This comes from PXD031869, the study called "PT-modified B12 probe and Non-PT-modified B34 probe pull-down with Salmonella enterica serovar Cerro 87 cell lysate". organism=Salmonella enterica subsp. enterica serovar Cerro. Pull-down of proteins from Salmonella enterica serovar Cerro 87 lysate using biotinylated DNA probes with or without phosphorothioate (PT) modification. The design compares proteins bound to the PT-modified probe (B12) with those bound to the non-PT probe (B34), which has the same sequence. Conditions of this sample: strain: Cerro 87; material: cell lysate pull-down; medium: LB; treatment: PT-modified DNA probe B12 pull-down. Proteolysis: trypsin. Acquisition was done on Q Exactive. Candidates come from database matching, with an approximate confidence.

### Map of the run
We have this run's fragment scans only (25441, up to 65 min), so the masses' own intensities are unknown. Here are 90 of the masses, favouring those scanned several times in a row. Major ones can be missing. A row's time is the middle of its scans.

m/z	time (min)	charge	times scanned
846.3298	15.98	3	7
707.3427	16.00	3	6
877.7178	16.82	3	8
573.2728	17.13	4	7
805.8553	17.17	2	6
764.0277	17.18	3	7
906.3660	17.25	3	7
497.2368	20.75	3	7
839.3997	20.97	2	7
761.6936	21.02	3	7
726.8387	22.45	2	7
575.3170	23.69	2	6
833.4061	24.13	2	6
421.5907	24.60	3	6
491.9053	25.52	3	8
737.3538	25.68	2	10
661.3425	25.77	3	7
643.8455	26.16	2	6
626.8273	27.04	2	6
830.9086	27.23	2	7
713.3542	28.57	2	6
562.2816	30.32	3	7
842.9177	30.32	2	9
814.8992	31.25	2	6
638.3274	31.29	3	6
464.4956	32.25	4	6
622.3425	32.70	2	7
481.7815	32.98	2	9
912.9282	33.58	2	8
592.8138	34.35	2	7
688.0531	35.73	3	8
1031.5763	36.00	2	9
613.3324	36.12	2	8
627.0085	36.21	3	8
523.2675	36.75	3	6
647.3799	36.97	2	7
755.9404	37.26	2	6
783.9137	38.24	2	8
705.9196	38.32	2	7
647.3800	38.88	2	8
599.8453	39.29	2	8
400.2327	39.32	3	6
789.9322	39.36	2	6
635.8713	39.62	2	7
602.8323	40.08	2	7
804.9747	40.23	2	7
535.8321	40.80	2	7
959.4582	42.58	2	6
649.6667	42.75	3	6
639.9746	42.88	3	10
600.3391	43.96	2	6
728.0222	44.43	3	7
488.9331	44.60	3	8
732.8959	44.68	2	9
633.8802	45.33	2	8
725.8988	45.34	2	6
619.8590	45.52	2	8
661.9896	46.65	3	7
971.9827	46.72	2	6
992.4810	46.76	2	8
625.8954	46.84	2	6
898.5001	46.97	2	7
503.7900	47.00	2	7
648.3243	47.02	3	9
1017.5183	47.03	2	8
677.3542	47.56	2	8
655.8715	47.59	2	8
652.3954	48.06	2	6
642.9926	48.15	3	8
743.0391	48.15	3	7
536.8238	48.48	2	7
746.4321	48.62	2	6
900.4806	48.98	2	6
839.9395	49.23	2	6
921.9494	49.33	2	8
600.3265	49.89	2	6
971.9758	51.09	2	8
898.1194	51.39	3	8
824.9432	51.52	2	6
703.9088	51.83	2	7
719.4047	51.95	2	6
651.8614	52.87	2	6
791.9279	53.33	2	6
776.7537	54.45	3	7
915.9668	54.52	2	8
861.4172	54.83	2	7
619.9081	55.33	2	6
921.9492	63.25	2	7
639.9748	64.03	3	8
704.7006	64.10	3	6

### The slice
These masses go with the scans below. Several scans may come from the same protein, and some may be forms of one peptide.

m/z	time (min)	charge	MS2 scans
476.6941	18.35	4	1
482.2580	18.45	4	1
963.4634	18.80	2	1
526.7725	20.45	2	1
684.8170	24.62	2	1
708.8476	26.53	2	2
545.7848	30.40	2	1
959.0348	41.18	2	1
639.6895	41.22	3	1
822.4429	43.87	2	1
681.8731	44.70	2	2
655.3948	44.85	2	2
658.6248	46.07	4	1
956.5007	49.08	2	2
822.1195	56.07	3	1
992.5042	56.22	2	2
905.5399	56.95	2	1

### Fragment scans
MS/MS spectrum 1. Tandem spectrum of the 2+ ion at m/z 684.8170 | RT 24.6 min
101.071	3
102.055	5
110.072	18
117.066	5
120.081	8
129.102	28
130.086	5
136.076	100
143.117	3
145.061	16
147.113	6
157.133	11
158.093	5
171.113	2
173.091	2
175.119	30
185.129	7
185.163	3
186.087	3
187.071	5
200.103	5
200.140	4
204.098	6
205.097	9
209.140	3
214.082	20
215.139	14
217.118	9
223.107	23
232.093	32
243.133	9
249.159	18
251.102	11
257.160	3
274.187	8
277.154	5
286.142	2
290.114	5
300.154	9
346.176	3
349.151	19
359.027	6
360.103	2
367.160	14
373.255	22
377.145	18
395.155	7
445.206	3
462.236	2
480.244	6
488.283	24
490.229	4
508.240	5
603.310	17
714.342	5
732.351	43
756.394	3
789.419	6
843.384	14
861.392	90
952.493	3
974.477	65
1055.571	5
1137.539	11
Ions assigned:
y1 +R: 175.119
y2 +V: 274.187
y3 +V: 373.255
y4 +D: 488.283
y5 +D: 603.310
y6 +E: 732.351
y7 +E: 861.392
y8 +L: 974.477
y9 +Y: 1137.539
b2 +SG: 145.061
b3 +S: 232.093
b4 +Y: 395.155
b5 +L: 508.240
y1-17: 158.093
y2-17: 257.160
y6-18: 714.342
y7-18: 843.384
b3-18: 214.082
b4-18: 377.145
b5-18: 490.229
a2: 117.066
a3: 204.098
a4: 367.160
a5: 480.244
internal LE-28: 215.139
internal SY-28: 223.107
internal LE: 243.133
internal YL-28: 249.159
internal SY: 251.102
internal YL: 277.154
internal EDD: 360.103
Imm-E: 102.055
Imm-Y: 136.076
Best hit: SGSYLEEDDVVR
Reliability: 99%

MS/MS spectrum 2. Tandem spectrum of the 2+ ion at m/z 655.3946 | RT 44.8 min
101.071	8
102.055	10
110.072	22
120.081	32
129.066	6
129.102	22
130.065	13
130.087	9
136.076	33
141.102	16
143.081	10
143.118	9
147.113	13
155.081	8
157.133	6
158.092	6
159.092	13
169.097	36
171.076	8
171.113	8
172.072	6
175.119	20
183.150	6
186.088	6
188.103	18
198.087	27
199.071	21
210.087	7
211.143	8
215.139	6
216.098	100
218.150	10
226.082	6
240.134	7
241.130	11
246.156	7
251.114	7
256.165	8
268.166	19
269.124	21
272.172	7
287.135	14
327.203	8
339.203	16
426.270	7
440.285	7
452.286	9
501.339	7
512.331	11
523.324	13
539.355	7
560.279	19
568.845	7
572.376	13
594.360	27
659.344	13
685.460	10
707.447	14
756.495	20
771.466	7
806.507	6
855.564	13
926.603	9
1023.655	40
Ions assigned:
y1 +K: 147.113
y2 +A: 218.150
y5 +ALV: 501.339
y6 +A: 572.376
y7 +L: 685.460
y8 +A: 756.495
y9 +V: 855.564
y10 +A: 926.603
y11 +P: 1023.655
y11^2: 512.331
b2 +NT: 216.098
b3 +A: 287.135
y1-18: 129.102
y1-17: 130.087
b2-18: 198.087
b2-17: 199.071
b3-18: 269.124
a2: 188.103
internal APA: 240.134
internal ALA: 256.165
internal PAV: 268.166
internal ALAA: 327.203
internal APAV: 339.203
internal PAVAL: 452.286
internal PAVALA: 523.324
Best hit: NTAPAVALAALVAK
Reliability: 99%

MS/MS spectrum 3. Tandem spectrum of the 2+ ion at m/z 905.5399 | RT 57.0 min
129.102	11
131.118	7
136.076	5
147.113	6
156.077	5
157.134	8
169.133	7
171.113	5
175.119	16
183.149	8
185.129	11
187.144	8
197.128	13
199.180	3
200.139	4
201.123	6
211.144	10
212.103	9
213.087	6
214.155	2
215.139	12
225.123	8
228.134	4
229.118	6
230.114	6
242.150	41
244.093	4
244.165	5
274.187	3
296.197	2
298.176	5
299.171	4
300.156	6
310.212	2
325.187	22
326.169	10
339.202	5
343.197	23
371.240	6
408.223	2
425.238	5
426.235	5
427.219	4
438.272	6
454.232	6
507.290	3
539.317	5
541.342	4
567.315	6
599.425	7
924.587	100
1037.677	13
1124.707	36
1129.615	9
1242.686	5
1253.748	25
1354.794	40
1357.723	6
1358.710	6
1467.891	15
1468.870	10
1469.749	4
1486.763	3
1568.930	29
Ions assigned:
y1 +R: 175.119
y2 +V: 274.187
y5 +VLL: 599.425
y8 +PVE: 924.587
y9 +L: 1037.677
y10 +S: 1124.707
y11 +E: 1253.748
y12 +T: 1354.794
y13 +L: 1467.891
y14 +T: 1568.930
b2 +IQ: 242.150
b3 +T: 343.197
b2-17: 225.123
b3-18: 325.187
b3-17: 326.169
b4-18: 438.272
b5-18: 539.317
a2: 214.155
internal PV-28: 169.133
internal LP-28: 183.149
internal TL-28: 187.144
internal PV: 197.128
internal SL: 201.123
internal LP: 211.144
internal QT-18: 212.103
internal TL: 215.139
internal VE: 229.118
internal QT: 230.114
internal SLP: 298.176
internal LPV: 310.212
internal PVEV: 425.238
internal ESLP: 427.219
Best hit: IQTLTESLPVEVLLVR
Reliability: 99%

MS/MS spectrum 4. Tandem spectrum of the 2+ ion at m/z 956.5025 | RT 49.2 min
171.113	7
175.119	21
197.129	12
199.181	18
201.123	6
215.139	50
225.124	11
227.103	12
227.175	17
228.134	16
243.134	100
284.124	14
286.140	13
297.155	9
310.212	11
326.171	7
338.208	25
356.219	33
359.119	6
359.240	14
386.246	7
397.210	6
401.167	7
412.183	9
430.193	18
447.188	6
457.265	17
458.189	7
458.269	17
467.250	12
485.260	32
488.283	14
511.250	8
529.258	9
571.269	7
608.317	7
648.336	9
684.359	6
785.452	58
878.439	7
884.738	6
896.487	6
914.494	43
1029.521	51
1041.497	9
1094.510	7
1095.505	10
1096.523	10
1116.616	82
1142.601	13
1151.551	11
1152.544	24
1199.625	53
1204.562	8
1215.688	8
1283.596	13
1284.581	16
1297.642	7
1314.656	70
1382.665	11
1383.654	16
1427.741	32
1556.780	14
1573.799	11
Ions assigned:
y1 +R: 175.119
y3 +AL: 359.240
y4 +E: 488.283
y7 +PTV: 785.452
y8 +E: 914.494
y9 +D: 1029.521
y10 +L: 1142.601
y11 +G: 1199.625
y12 +D: 1314.656
y13 +I: 1427.741
y14 +E: 1556.780
b2 +EL: 243.134
b3 +L: 356.219
b4 +E: 485.260
y8-18: 896.487
b2-18: 225.124
b3-18: 338.208
b4-18: 467.250
a2: 215.139
a4: 457.265
internal GL: 171.113
internal LL-28: 199.181
internal TV: 201.123
internal EP: 227.103
internal LL: 227.175
internal IDG: 286.140
internal DGLD: 401.167
Best hit: ELLEIDGLDEPTVEALR
Reliability: 99%

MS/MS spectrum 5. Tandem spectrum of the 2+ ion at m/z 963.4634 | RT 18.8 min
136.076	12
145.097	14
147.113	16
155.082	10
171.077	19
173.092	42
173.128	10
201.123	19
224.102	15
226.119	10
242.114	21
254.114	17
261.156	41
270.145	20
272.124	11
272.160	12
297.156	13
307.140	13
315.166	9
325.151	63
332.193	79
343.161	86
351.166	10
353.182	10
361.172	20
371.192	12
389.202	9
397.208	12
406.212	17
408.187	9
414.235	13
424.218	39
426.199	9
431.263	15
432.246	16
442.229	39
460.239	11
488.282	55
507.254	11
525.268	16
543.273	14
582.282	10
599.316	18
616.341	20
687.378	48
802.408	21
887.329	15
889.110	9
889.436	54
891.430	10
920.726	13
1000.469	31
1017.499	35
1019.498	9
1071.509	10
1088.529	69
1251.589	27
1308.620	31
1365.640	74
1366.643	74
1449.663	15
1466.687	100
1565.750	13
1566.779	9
Ions assigned:
y1 +K: 147.113
y2 +N: 261.156
y3 +A: 332.193
y4 +V: 431.263
y5 +G: 488.282
y6 +Q: 616.341
y7 +A: 687.378
y8 +D: 802.408
y9 +S: 889.436
y10 +Q: 1017.499
y11 +A: 1088.529
y12 +Y: 1251.589
y13 +G: 1308.620
y14 +G: 1365.640
y15 +T: 1466.687
y16 +V: 1565.750
b2 +AT: 173.092
b4 +ST: 361.172
b5 +V: 460.239
y3-17: 315.166
y4-17: 414.235
y6-17: 599.316
y10-17: 1000.469
y11-17: 1071.509
y15-17: 1449.663
b2-18: 155.082
b3-18: 242.114
b4-18: 343.161
b5-18: 442.229
b6-18: 543.273
a2: 145.097
a5: 432.246
internal TV-28: 173.128
internal TV: 201.123
internal TSTV: 389.202
Imm-Y: 136.076
y14 13C: 1366.643
Best hit: ATSTVTGGYAQSDAQGVANK
Reliability: 99%

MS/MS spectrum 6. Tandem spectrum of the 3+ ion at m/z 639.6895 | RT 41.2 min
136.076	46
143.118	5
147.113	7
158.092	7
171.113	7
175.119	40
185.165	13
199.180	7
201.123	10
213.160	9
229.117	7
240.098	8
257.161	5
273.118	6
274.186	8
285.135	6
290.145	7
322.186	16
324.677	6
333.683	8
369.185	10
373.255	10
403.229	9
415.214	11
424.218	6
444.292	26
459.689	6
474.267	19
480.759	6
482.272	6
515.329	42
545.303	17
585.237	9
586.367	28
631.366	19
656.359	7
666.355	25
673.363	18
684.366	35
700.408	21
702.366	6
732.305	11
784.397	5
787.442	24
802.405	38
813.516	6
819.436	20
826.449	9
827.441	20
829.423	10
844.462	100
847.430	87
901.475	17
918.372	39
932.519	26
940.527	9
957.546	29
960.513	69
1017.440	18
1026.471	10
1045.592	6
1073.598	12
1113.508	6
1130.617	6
Ions assigned:
y1 +R: 175.119
y2 +V: 274.186
y3 +V: 373.255
y4 +A: 444.292
y5 +A: 515.329
y6 +A: 586.367
y7 +N: 700.408
y8 +S: 787.442
y9 +G: 844.462
y10 +L: 957.546
b3 +RPD: 369.185
b4 +I: 482.272
b6 +TT: 684.366
b7 +Y: 847.430
b7^2: 424.218
b8 +L: 960.513
b8^2: 480.759
b9 +L: 1073.598
b10 +G: 1130.617
b12^2 +SN: 666.355
y1-17: 158.092
y2-17: 257.161
y9-18: 826.449
y9-17: 827.441
y10-17: 940.527
b6-18^2: 333.683
b7-18: 829.423
b7-18^2: 415.214
a7: 819.436
a8: 932.519
internal LG-28: 143.118
internal LG: 171.113
internal DI-28: 201.123
internal DI: 229.117
internal SNA: 273.118
Imm-Y: 136.076
Best hit: RPDITTYLLGSNAAAVVR
Reliability: 99%

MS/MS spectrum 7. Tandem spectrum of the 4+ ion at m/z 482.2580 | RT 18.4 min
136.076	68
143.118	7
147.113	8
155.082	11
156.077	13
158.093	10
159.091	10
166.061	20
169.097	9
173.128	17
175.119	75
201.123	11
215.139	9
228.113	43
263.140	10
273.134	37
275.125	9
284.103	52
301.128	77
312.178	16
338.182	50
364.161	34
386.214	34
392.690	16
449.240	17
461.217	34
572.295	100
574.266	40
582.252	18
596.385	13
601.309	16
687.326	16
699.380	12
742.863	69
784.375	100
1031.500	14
Ions assigned:
y1 +R: 175.119
y2 +H: 312.178
y3 +H: 449.240
y8: 1031.500
y10^2 +GL: 601.309
y13^2 +PGE: 742.863
b2 +IT: 215.139
b6: 596.385
y1-17: 158.093
Best hit: ITVKPGEGLSVQMHHHR
Reliability: 99%

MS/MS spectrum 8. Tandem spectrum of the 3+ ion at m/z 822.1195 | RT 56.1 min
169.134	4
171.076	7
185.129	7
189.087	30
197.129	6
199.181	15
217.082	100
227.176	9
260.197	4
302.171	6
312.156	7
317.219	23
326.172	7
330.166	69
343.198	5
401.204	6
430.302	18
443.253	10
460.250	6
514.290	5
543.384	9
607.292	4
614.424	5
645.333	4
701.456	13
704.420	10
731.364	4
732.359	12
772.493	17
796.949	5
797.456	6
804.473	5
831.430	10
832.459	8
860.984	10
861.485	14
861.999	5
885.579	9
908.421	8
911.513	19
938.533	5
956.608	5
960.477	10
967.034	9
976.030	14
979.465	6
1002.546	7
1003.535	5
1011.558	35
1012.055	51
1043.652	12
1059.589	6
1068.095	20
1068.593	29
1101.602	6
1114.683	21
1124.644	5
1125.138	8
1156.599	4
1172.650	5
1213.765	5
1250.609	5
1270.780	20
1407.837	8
Ions assigned:
y2 +LK: 260.197
y3 +G: 317.219
y4 +L: 430.302
y5 +L: 543.384
y6 +A: 614.424
y7 +S: 701.456
y8 +A: 772.493
y9 +L: 885.579
y10 +A: 956.608
y11 +S: 1043.652
y12 +A: 1114.683
y13 +V: 1213.765
y14 +G: 1270.780
y15 +H: 1407.837
y15^2: 704.420
y17^2 +GQ: 796.949
y19^2 +GA: 860.984
y20^2 +T: 911.513
y21^2 +E: 976.030
y22^2 +A: 1011.558
y23^2 +I: 1068.095
y24^2 +I: 1124.644
b2 +SE: 217.082
b3 +I: 330.166
b4 +I: 443.253
b5 +A: 514.290
y21-18^2: 967.034
y22-18^2: 1002.546
y23-17^2: 1059.589
b3-18: 312.156
a2: 189.087
a3: 302.171
internal IA: 185.129
internal II-28: 199.181
internal II: 227.176
internal ASAL: 343.198
y17^2 13C: 797.456
y19^2 13C: 861.485
y22^2 13C: 1012.055
y23^2 13C: 1068.593
y24^2 13C: 1125.138
Best hit: SEIIAETGAGQHGVASALASALLGLK
Reliability: 99%

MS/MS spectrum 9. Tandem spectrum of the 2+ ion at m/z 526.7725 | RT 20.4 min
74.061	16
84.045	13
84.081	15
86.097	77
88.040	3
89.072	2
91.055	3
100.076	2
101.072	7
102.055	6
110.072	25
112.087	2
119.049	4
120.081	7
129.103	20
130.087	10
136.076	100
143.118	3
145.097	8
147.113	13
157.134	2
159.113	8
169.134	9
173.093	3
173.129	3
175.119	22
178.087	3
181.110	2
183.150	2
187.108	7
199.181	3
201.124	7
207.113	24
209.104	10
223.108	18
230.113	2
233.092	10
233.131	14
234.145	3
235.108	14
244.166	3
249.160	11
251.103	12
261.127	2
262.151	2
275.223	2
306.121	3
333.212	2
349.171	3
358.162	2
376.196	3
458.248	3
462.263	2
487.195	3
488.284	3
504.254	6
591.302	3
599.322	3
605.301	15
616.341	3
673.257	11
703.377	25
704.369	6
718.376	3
Ions assigned:
y1 +K: 147.113
y2 +S: 234.145
y3 +V: 333.212
y4 +E: 462.263
b4: 591.302
y1-18: 129.103
y1-17: 130.087
Imm-E-18: 84.045
Imm-K-17: 84.081
Imm-E: 102.055
Imm-F: 120.081
Best hit: KFWEEVSK
Reliability: 45%

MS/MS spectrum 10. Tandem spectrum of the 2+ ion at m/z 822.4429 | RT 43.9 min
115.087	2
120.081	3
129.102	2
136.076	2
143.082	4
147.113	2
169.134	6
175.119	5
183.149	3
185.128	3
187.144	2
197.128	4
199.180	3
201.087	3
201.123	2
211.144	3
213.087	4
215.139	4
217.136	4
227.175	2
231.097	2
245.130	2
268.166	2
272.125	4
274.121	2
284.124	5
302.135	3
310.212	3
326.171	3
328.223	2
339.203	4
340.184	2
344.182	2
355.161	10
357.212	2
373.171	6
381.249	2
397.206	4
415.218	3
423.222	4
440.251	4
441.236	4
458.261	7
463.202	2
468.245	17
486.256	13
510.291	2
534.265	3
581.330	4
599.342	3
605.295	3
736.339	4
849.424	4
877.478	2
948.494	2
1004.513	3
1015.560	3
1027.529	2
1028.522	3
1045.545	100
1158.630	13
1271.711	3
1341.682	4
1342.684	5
Ions assigned:
y1 +R: 175.119
y6: 534.265
y7 +A: 605.295
y8 +M: 736.339
y9 +I: 849.424
y10 +V: 948.494
y11 +P: 1045.545
y12 +I: 1158.630
y13 +L: 1271.711
b2 +AA: 143.082
b3 +E: 272.125
b4 +T: 373.171
b5 +L: 486.256
b6 +I: 599.342
y11-18: 1027.529
y11-17: 1028.522
b4-18: 355.161
b5-18: 468.245
b6-18: 581.330
a2: 115.087
a5: 458.261
internal PV-28: 169.134
internal IP-28: 183.149
internal TL-28: 187.144
internal PV: 197.128
internal LI-28: 199.180
internal AE: 201.087
internal IP: 211.144
internal ET-18: 213.087
internal TL: 215.139
internal IM-28: 217.136
internal LI: 227.175
internal ET: 231.097
internal IM: 245.130
internal AET-18: 284.124
internal AET: 302.135
internal IPV: 310.212
internal ETL-18: 326.171
internal TLI: 328.223
internal ETL: 344.182
internal AETL: 415.218
Best hit: AAETLIPVIMAGGTGSR
Reliability: 99%

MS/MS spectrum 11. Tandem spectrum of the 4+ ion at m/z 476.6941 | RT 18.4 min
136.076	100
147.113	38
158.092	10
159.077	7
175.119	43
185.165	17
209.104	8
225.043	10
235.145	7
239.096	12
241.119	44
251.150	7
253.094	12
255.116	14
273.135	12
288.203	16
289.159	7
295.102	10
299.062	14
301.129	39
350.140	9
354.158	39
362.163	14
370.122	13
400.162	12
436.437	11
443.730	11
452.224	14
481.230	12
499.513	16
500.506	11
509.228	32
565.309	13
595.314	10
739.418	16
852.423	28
Ions assigned: nothing assigned
Best hit: unidentified

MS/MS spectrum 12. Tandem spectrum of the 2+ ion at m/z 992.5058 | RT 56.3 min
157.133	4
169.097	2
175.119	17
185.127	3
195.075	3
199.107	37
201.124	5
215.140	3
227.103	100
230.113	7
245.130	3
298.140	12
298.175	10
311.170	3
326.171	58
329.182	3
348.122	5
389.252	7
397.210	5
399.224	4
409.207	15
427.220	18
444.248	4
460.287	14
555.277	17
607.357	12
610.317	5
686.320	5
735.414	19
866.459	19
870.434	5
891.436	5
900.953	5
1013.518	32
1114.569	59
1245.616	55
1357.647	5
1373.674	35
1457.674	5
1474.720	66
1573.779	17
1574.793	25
Ions assigned: nothing assigned
Best hit: unknown

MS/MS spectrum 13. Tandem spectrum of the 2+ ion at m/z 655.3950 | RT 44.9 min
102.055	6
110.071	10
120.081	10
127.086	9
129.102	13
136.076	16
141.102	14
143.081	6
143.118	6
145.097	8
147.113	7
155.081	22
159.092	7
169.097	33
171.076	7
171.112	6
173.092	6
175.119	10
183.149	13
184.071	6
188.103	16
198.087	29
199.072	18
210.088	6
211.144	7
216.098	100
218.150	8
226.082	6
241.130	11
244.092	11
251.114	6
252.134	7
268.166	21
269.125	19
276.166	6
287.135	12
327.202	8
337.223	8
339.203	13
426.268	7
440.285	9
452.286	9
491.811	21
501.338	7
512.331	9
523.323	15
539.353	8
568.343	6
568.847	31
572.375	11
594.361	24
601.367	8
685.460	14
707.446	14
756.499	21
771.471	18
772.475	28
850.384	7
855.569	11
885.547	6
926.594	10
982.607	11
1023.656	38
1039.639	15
The same precursor as scan 2 and at about the same time. The peaks in common include scan 2's y5, y6, y7, y8, y9, y10, y11 and y11^2.
Ions assigned:
y1 +K: 147.113
y2 +A: 218.150
y5 +ALV: 501.338
y6 +A: 572.375
y7 +L: 685.460
y8 +A: 756.499
y9 +V: 855.569
y10 +A: 926.594
y11 +P: 1023.656
y11^2: 512.331
b2 +NT: 216.098
b3 +A: 287.135
y1-18: 129.102
b2-18: 198.087
b2-17: 199.072
b3-18: 269.125
a2: 188.103
internal PAV: 268.166
internal ALAA: 327.202
internal APAV: 339.203
internal PAVAL: 452.286
internal PAVALA: 523.323
Best hit: NTAPAVALAALVAK
Reliability: 99%

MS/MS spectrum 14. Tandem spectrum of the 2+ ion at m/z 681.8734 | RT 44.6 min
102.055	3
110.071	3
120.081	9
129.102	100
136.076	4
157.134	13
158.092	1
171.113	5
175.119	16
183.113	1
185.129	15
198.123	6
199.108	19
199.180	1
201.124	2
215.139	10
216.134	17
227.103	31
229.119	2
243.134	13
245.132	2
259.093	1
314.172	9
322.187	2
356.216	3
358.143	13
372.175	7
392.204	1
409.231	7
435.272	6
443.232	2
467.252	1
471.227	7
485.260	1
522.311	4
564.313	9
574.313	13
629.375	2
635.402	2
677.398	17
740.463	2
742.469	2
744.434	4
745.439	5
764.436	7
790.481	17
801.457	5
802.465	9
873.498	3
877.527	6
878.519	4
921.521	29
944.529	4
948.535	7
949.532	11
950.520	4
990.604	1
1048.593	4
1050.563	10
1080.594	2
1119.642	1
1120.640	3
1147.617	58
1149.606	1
Ions assigned:
y1 +R: 175.119
y2 +F: 322.187
y3 +L: 435.272
y4 +E: 564.313
y5 +I: 677.398
y6 +L: 790.481
y7 +M: 921.521
y8 +E: 1050.563
y9 +P: 1147.617
y9^2: 574.313
b2 +SK: 216.134
y1-17: 158.092
b2-18: 198.123
b2-17: 199.108
internal LIE: 356.216
internal PEM: 358.143
internal PEML: 471.227
Imm-E: 102.055
Imm-F: 120.081
Best hit: SKPEMLIELFR
Reliability: 99%
Likely also present: ALEVFGPPIYVR/2 at m/z 680.89, with b2 185.129, b3 314.172, y6 744.434, y7 801.457, y8 948.535

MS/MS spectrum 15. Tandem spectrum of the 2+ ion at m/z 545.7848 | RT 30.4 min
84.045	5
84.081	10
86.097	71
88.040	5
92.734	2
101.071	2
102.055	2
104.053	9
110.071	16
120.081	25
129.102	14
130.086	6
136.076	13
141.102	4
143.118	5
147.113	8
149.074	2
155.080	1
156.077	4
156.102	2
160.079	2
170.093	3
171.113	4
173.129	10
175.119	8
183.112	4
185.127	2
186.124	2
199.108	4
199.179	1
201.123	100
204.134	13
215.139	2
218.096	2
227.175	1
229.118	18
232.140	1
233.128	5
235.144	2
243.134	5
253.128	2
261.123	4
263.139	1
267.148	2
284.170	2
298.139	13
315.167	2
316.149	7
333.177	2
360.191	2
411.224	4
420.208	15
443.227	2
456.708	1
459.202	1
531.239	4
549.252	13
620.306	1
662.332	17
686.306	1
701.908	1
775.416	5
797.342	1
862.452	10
Ions assigned:
y1 +K: 147.113
y2 +G: 204.134
y3 +E: 333.177
y4 +S: 420.208
y5 +E: 549.252
y6 +L: 662.332
y7 +L: 775.416
y8 +S: 862.452
b2 +DL: 229.118
b3 +S: 316.149
y1-18: 129.102
y1-17: 130.086
y2-18: 186.124
y3-18: 315.167
y5-18: 531.239
b3-18: 298.139
b4-18: 411.224
a1: 88.040
a2: 201.123
internal LL-28: 199.179
internal LE-28: 215.139
internal LL: 227.175
internal LE: 243.134
Imm-E-18: 84.045
Imm-K-17: 84.081
Imm-L/I: 86.097
Imm-E: 102.055
Best hit: DLSLLESEGK
Reliability: 99%

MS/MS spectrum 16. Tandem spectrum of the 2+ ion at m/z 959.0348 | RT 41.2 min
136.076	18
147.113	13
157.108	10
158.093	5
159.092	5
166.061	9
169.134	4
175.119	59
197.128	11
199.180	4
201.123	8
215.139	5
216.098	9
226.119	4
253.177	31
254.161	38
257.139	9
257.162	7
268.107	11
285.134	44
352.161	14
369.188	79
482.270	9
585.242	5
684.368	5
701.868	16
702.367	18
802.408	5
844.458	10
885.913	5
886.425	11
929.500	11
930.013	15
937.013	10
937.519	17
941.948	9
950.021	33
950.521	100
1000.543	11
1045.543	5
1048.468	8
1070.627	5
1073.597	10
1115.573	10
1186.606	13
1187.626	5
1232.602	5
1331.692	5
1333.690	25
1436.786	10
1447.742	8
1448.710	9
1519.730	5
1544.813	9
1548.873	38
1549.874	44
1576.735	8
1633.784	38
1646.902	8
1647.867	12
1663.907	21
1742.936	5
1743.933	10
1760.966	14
The same neutral mass as scan 6, in a different charge state and at about the same time. The peaks in common include scan 6's b3, b4, b6, b9, y1 and y9.
Ions assigned:
y1 +R: 175.119
y9: 844.458
y11 +LL: 1070.627
y15: 1548.873
y16 +D: 1663.907
y17 +P: 1760.966
b2 +RP: 254.161
b3 +D: 369.188
b4 +I: 482.270
b6 +TT: 684.368
b9 +YLL: 1073.597
b12 +GSN: 1331.692
b13^2 +A: 701.868
b15 +AA: 1544.813
b17 +VV: 1742.936
y1-18: 157.108
y1-17: 158.093
y2-17: 257.162
y17-17: 1743.933
b3-17: 352.161
precursor-18^2: 950.021
precursor-17^2: 950.521
internal IT-18: 197.128
internal IT: 215.139
Imm-Y: 136.076
b13^2 13C: 702.367
y15 13C: 1549.874
Best hit: RPDITTYLLGSNAAAVVR
Reliability: 99%

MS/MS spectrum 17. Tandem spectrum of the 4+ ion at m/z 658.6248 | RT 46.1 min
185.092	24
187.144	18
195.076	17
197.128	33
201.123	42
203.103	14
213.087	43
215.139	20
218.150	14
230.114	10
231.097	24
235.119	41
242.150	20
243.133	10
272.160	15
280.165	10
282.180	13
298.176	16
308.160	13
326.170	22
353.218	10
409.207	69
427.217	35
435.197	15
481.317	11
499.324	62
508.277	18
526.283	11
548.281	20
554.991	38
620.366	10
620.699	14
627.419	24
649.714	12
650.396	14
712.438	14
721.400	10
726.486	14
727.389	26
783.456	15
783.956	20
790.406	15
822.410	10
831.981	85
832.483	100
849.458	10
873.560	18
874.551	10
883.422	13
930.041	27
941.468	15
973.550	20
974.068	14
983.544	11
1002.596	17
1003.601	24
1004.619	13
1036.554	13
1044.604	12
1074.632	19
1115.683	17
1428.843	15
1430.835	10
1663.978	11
Ions assigned: nothing assigned
Best hit: no peptide assigned

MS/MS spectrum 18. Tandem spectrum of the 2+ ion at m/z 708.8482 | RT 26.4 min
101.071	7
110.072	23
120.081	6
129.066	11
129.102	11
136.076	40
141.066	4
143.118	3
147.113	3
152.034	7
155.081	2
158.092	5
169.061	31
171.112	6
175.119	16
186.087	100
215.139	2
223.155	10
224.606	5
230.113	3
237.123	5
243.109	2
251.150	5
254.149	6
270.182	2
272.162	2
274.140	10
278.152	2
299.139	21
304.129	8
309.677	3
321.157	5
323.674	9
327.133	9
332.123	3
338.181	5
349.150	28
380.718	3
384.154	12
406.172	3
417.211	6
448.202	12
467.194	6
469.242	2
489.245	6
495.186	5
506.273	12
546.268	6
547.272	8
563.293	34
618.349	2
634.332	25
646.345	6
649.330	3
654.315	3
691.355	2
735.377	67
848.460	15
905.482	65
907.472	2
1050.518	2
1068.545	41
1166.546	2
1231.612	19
Ions assigned:
y1 +R: 175.119
y2 +Y: 338.181
y4 +PA: 506.273
y5 +G: 563.293
y6 +A: 634.332
y7 +T: 735.377
y8 +I: 848.460
y9 +G: 905.482
y10 +Y: 1068.545
y11 +Y: 1231.612
b2 +GQ: 186.087
b3 +Y: 349.150
y4-17: 489.245
y5-17: 546.268
b2-17: 169.061
b3-17: 332.123
b4-17: 495.186
a2: 158.092
a3: 321.157
internal AG: 129.066
internal GI-28: 143.118
internal GP: 155.081
internal GI: 171.112
internal IT: 215.139
internal TAG: 230.113
internal GIT-18: 254.149
internal GIT: 272.162
internal YY-28: 299.139
internal YY: 327.133
internal YYG: 384.154
Imm-Q: 101.071
Imm-Y: 136.076
Best hit: GQYYGITAGPAYR
Reliability: 99%

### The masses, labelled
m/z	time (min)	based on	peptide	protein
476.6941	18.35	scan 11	unassigned	-
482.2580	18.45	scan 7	ITVKPGEGLSVQMHHHR	manC
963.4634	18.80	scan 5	ATSTVTGGYAQSDAQGVANK	ompX
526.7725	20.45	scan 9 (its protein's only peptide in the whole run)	KFWEEVSK (only a guess)	Colicin (A0A8F6P4W9), if the peptide is right (rests on one peptide)
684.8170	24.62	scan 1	SGSYLEEDDVVR	manC
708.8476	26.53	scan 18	GQYYGITAGPAYR	ompX
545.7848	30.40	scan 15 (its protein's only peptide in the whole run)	DLSLLESEGK	DeoR/GlpR transcriptional regulator (A0A2T9Q3W6) (rests on one peptide)
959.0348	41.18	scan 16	RPDITTYLLGSNAAAVVR	uspF
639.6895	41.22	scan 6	RPDITTYLLGSNAAAVVR	uspF
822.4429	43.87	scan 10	AAETLIPVIMAGGTGSR	manC
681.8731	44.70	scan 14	SKPEMLIELFR	nusA
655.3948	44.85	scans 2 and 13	NTAPAVALAALVAK	manC
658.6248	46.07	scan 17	unassigned	-
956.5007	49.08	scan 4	ELLEIDGLDEPTVEALR	nusA
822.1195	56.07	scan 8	SEIIAETGAGQHGVASALASALLGLK	trpB
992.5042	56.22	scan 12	unassigned	-
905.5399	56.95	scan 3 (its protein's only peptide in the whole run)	IQTLTESLPVEVLLVR	sbcD (rests on one peptide)

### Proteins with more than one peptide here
- Scans 1, 2, 7, 10 and 13: 4 peptides of mannose-1-phosphate guanylyltransferase (manC, Q9EXW1). These scans cover residues 2-18, 90-103, 390-406 and 459-470 of its 478 residues.
- Scans 4 and 14: 2 peptides of Transcription termination/antitermination protein NusA (nusA, P37430). These scans cover residues 205-215 and 396-412 of its 500 residues.
- Scans 5 and 18: 2 peptides of Outer membrane protein X (ompX, A0A2T9QAU2). These scans cover residues 24-43 and 83-95 of its 171 residues.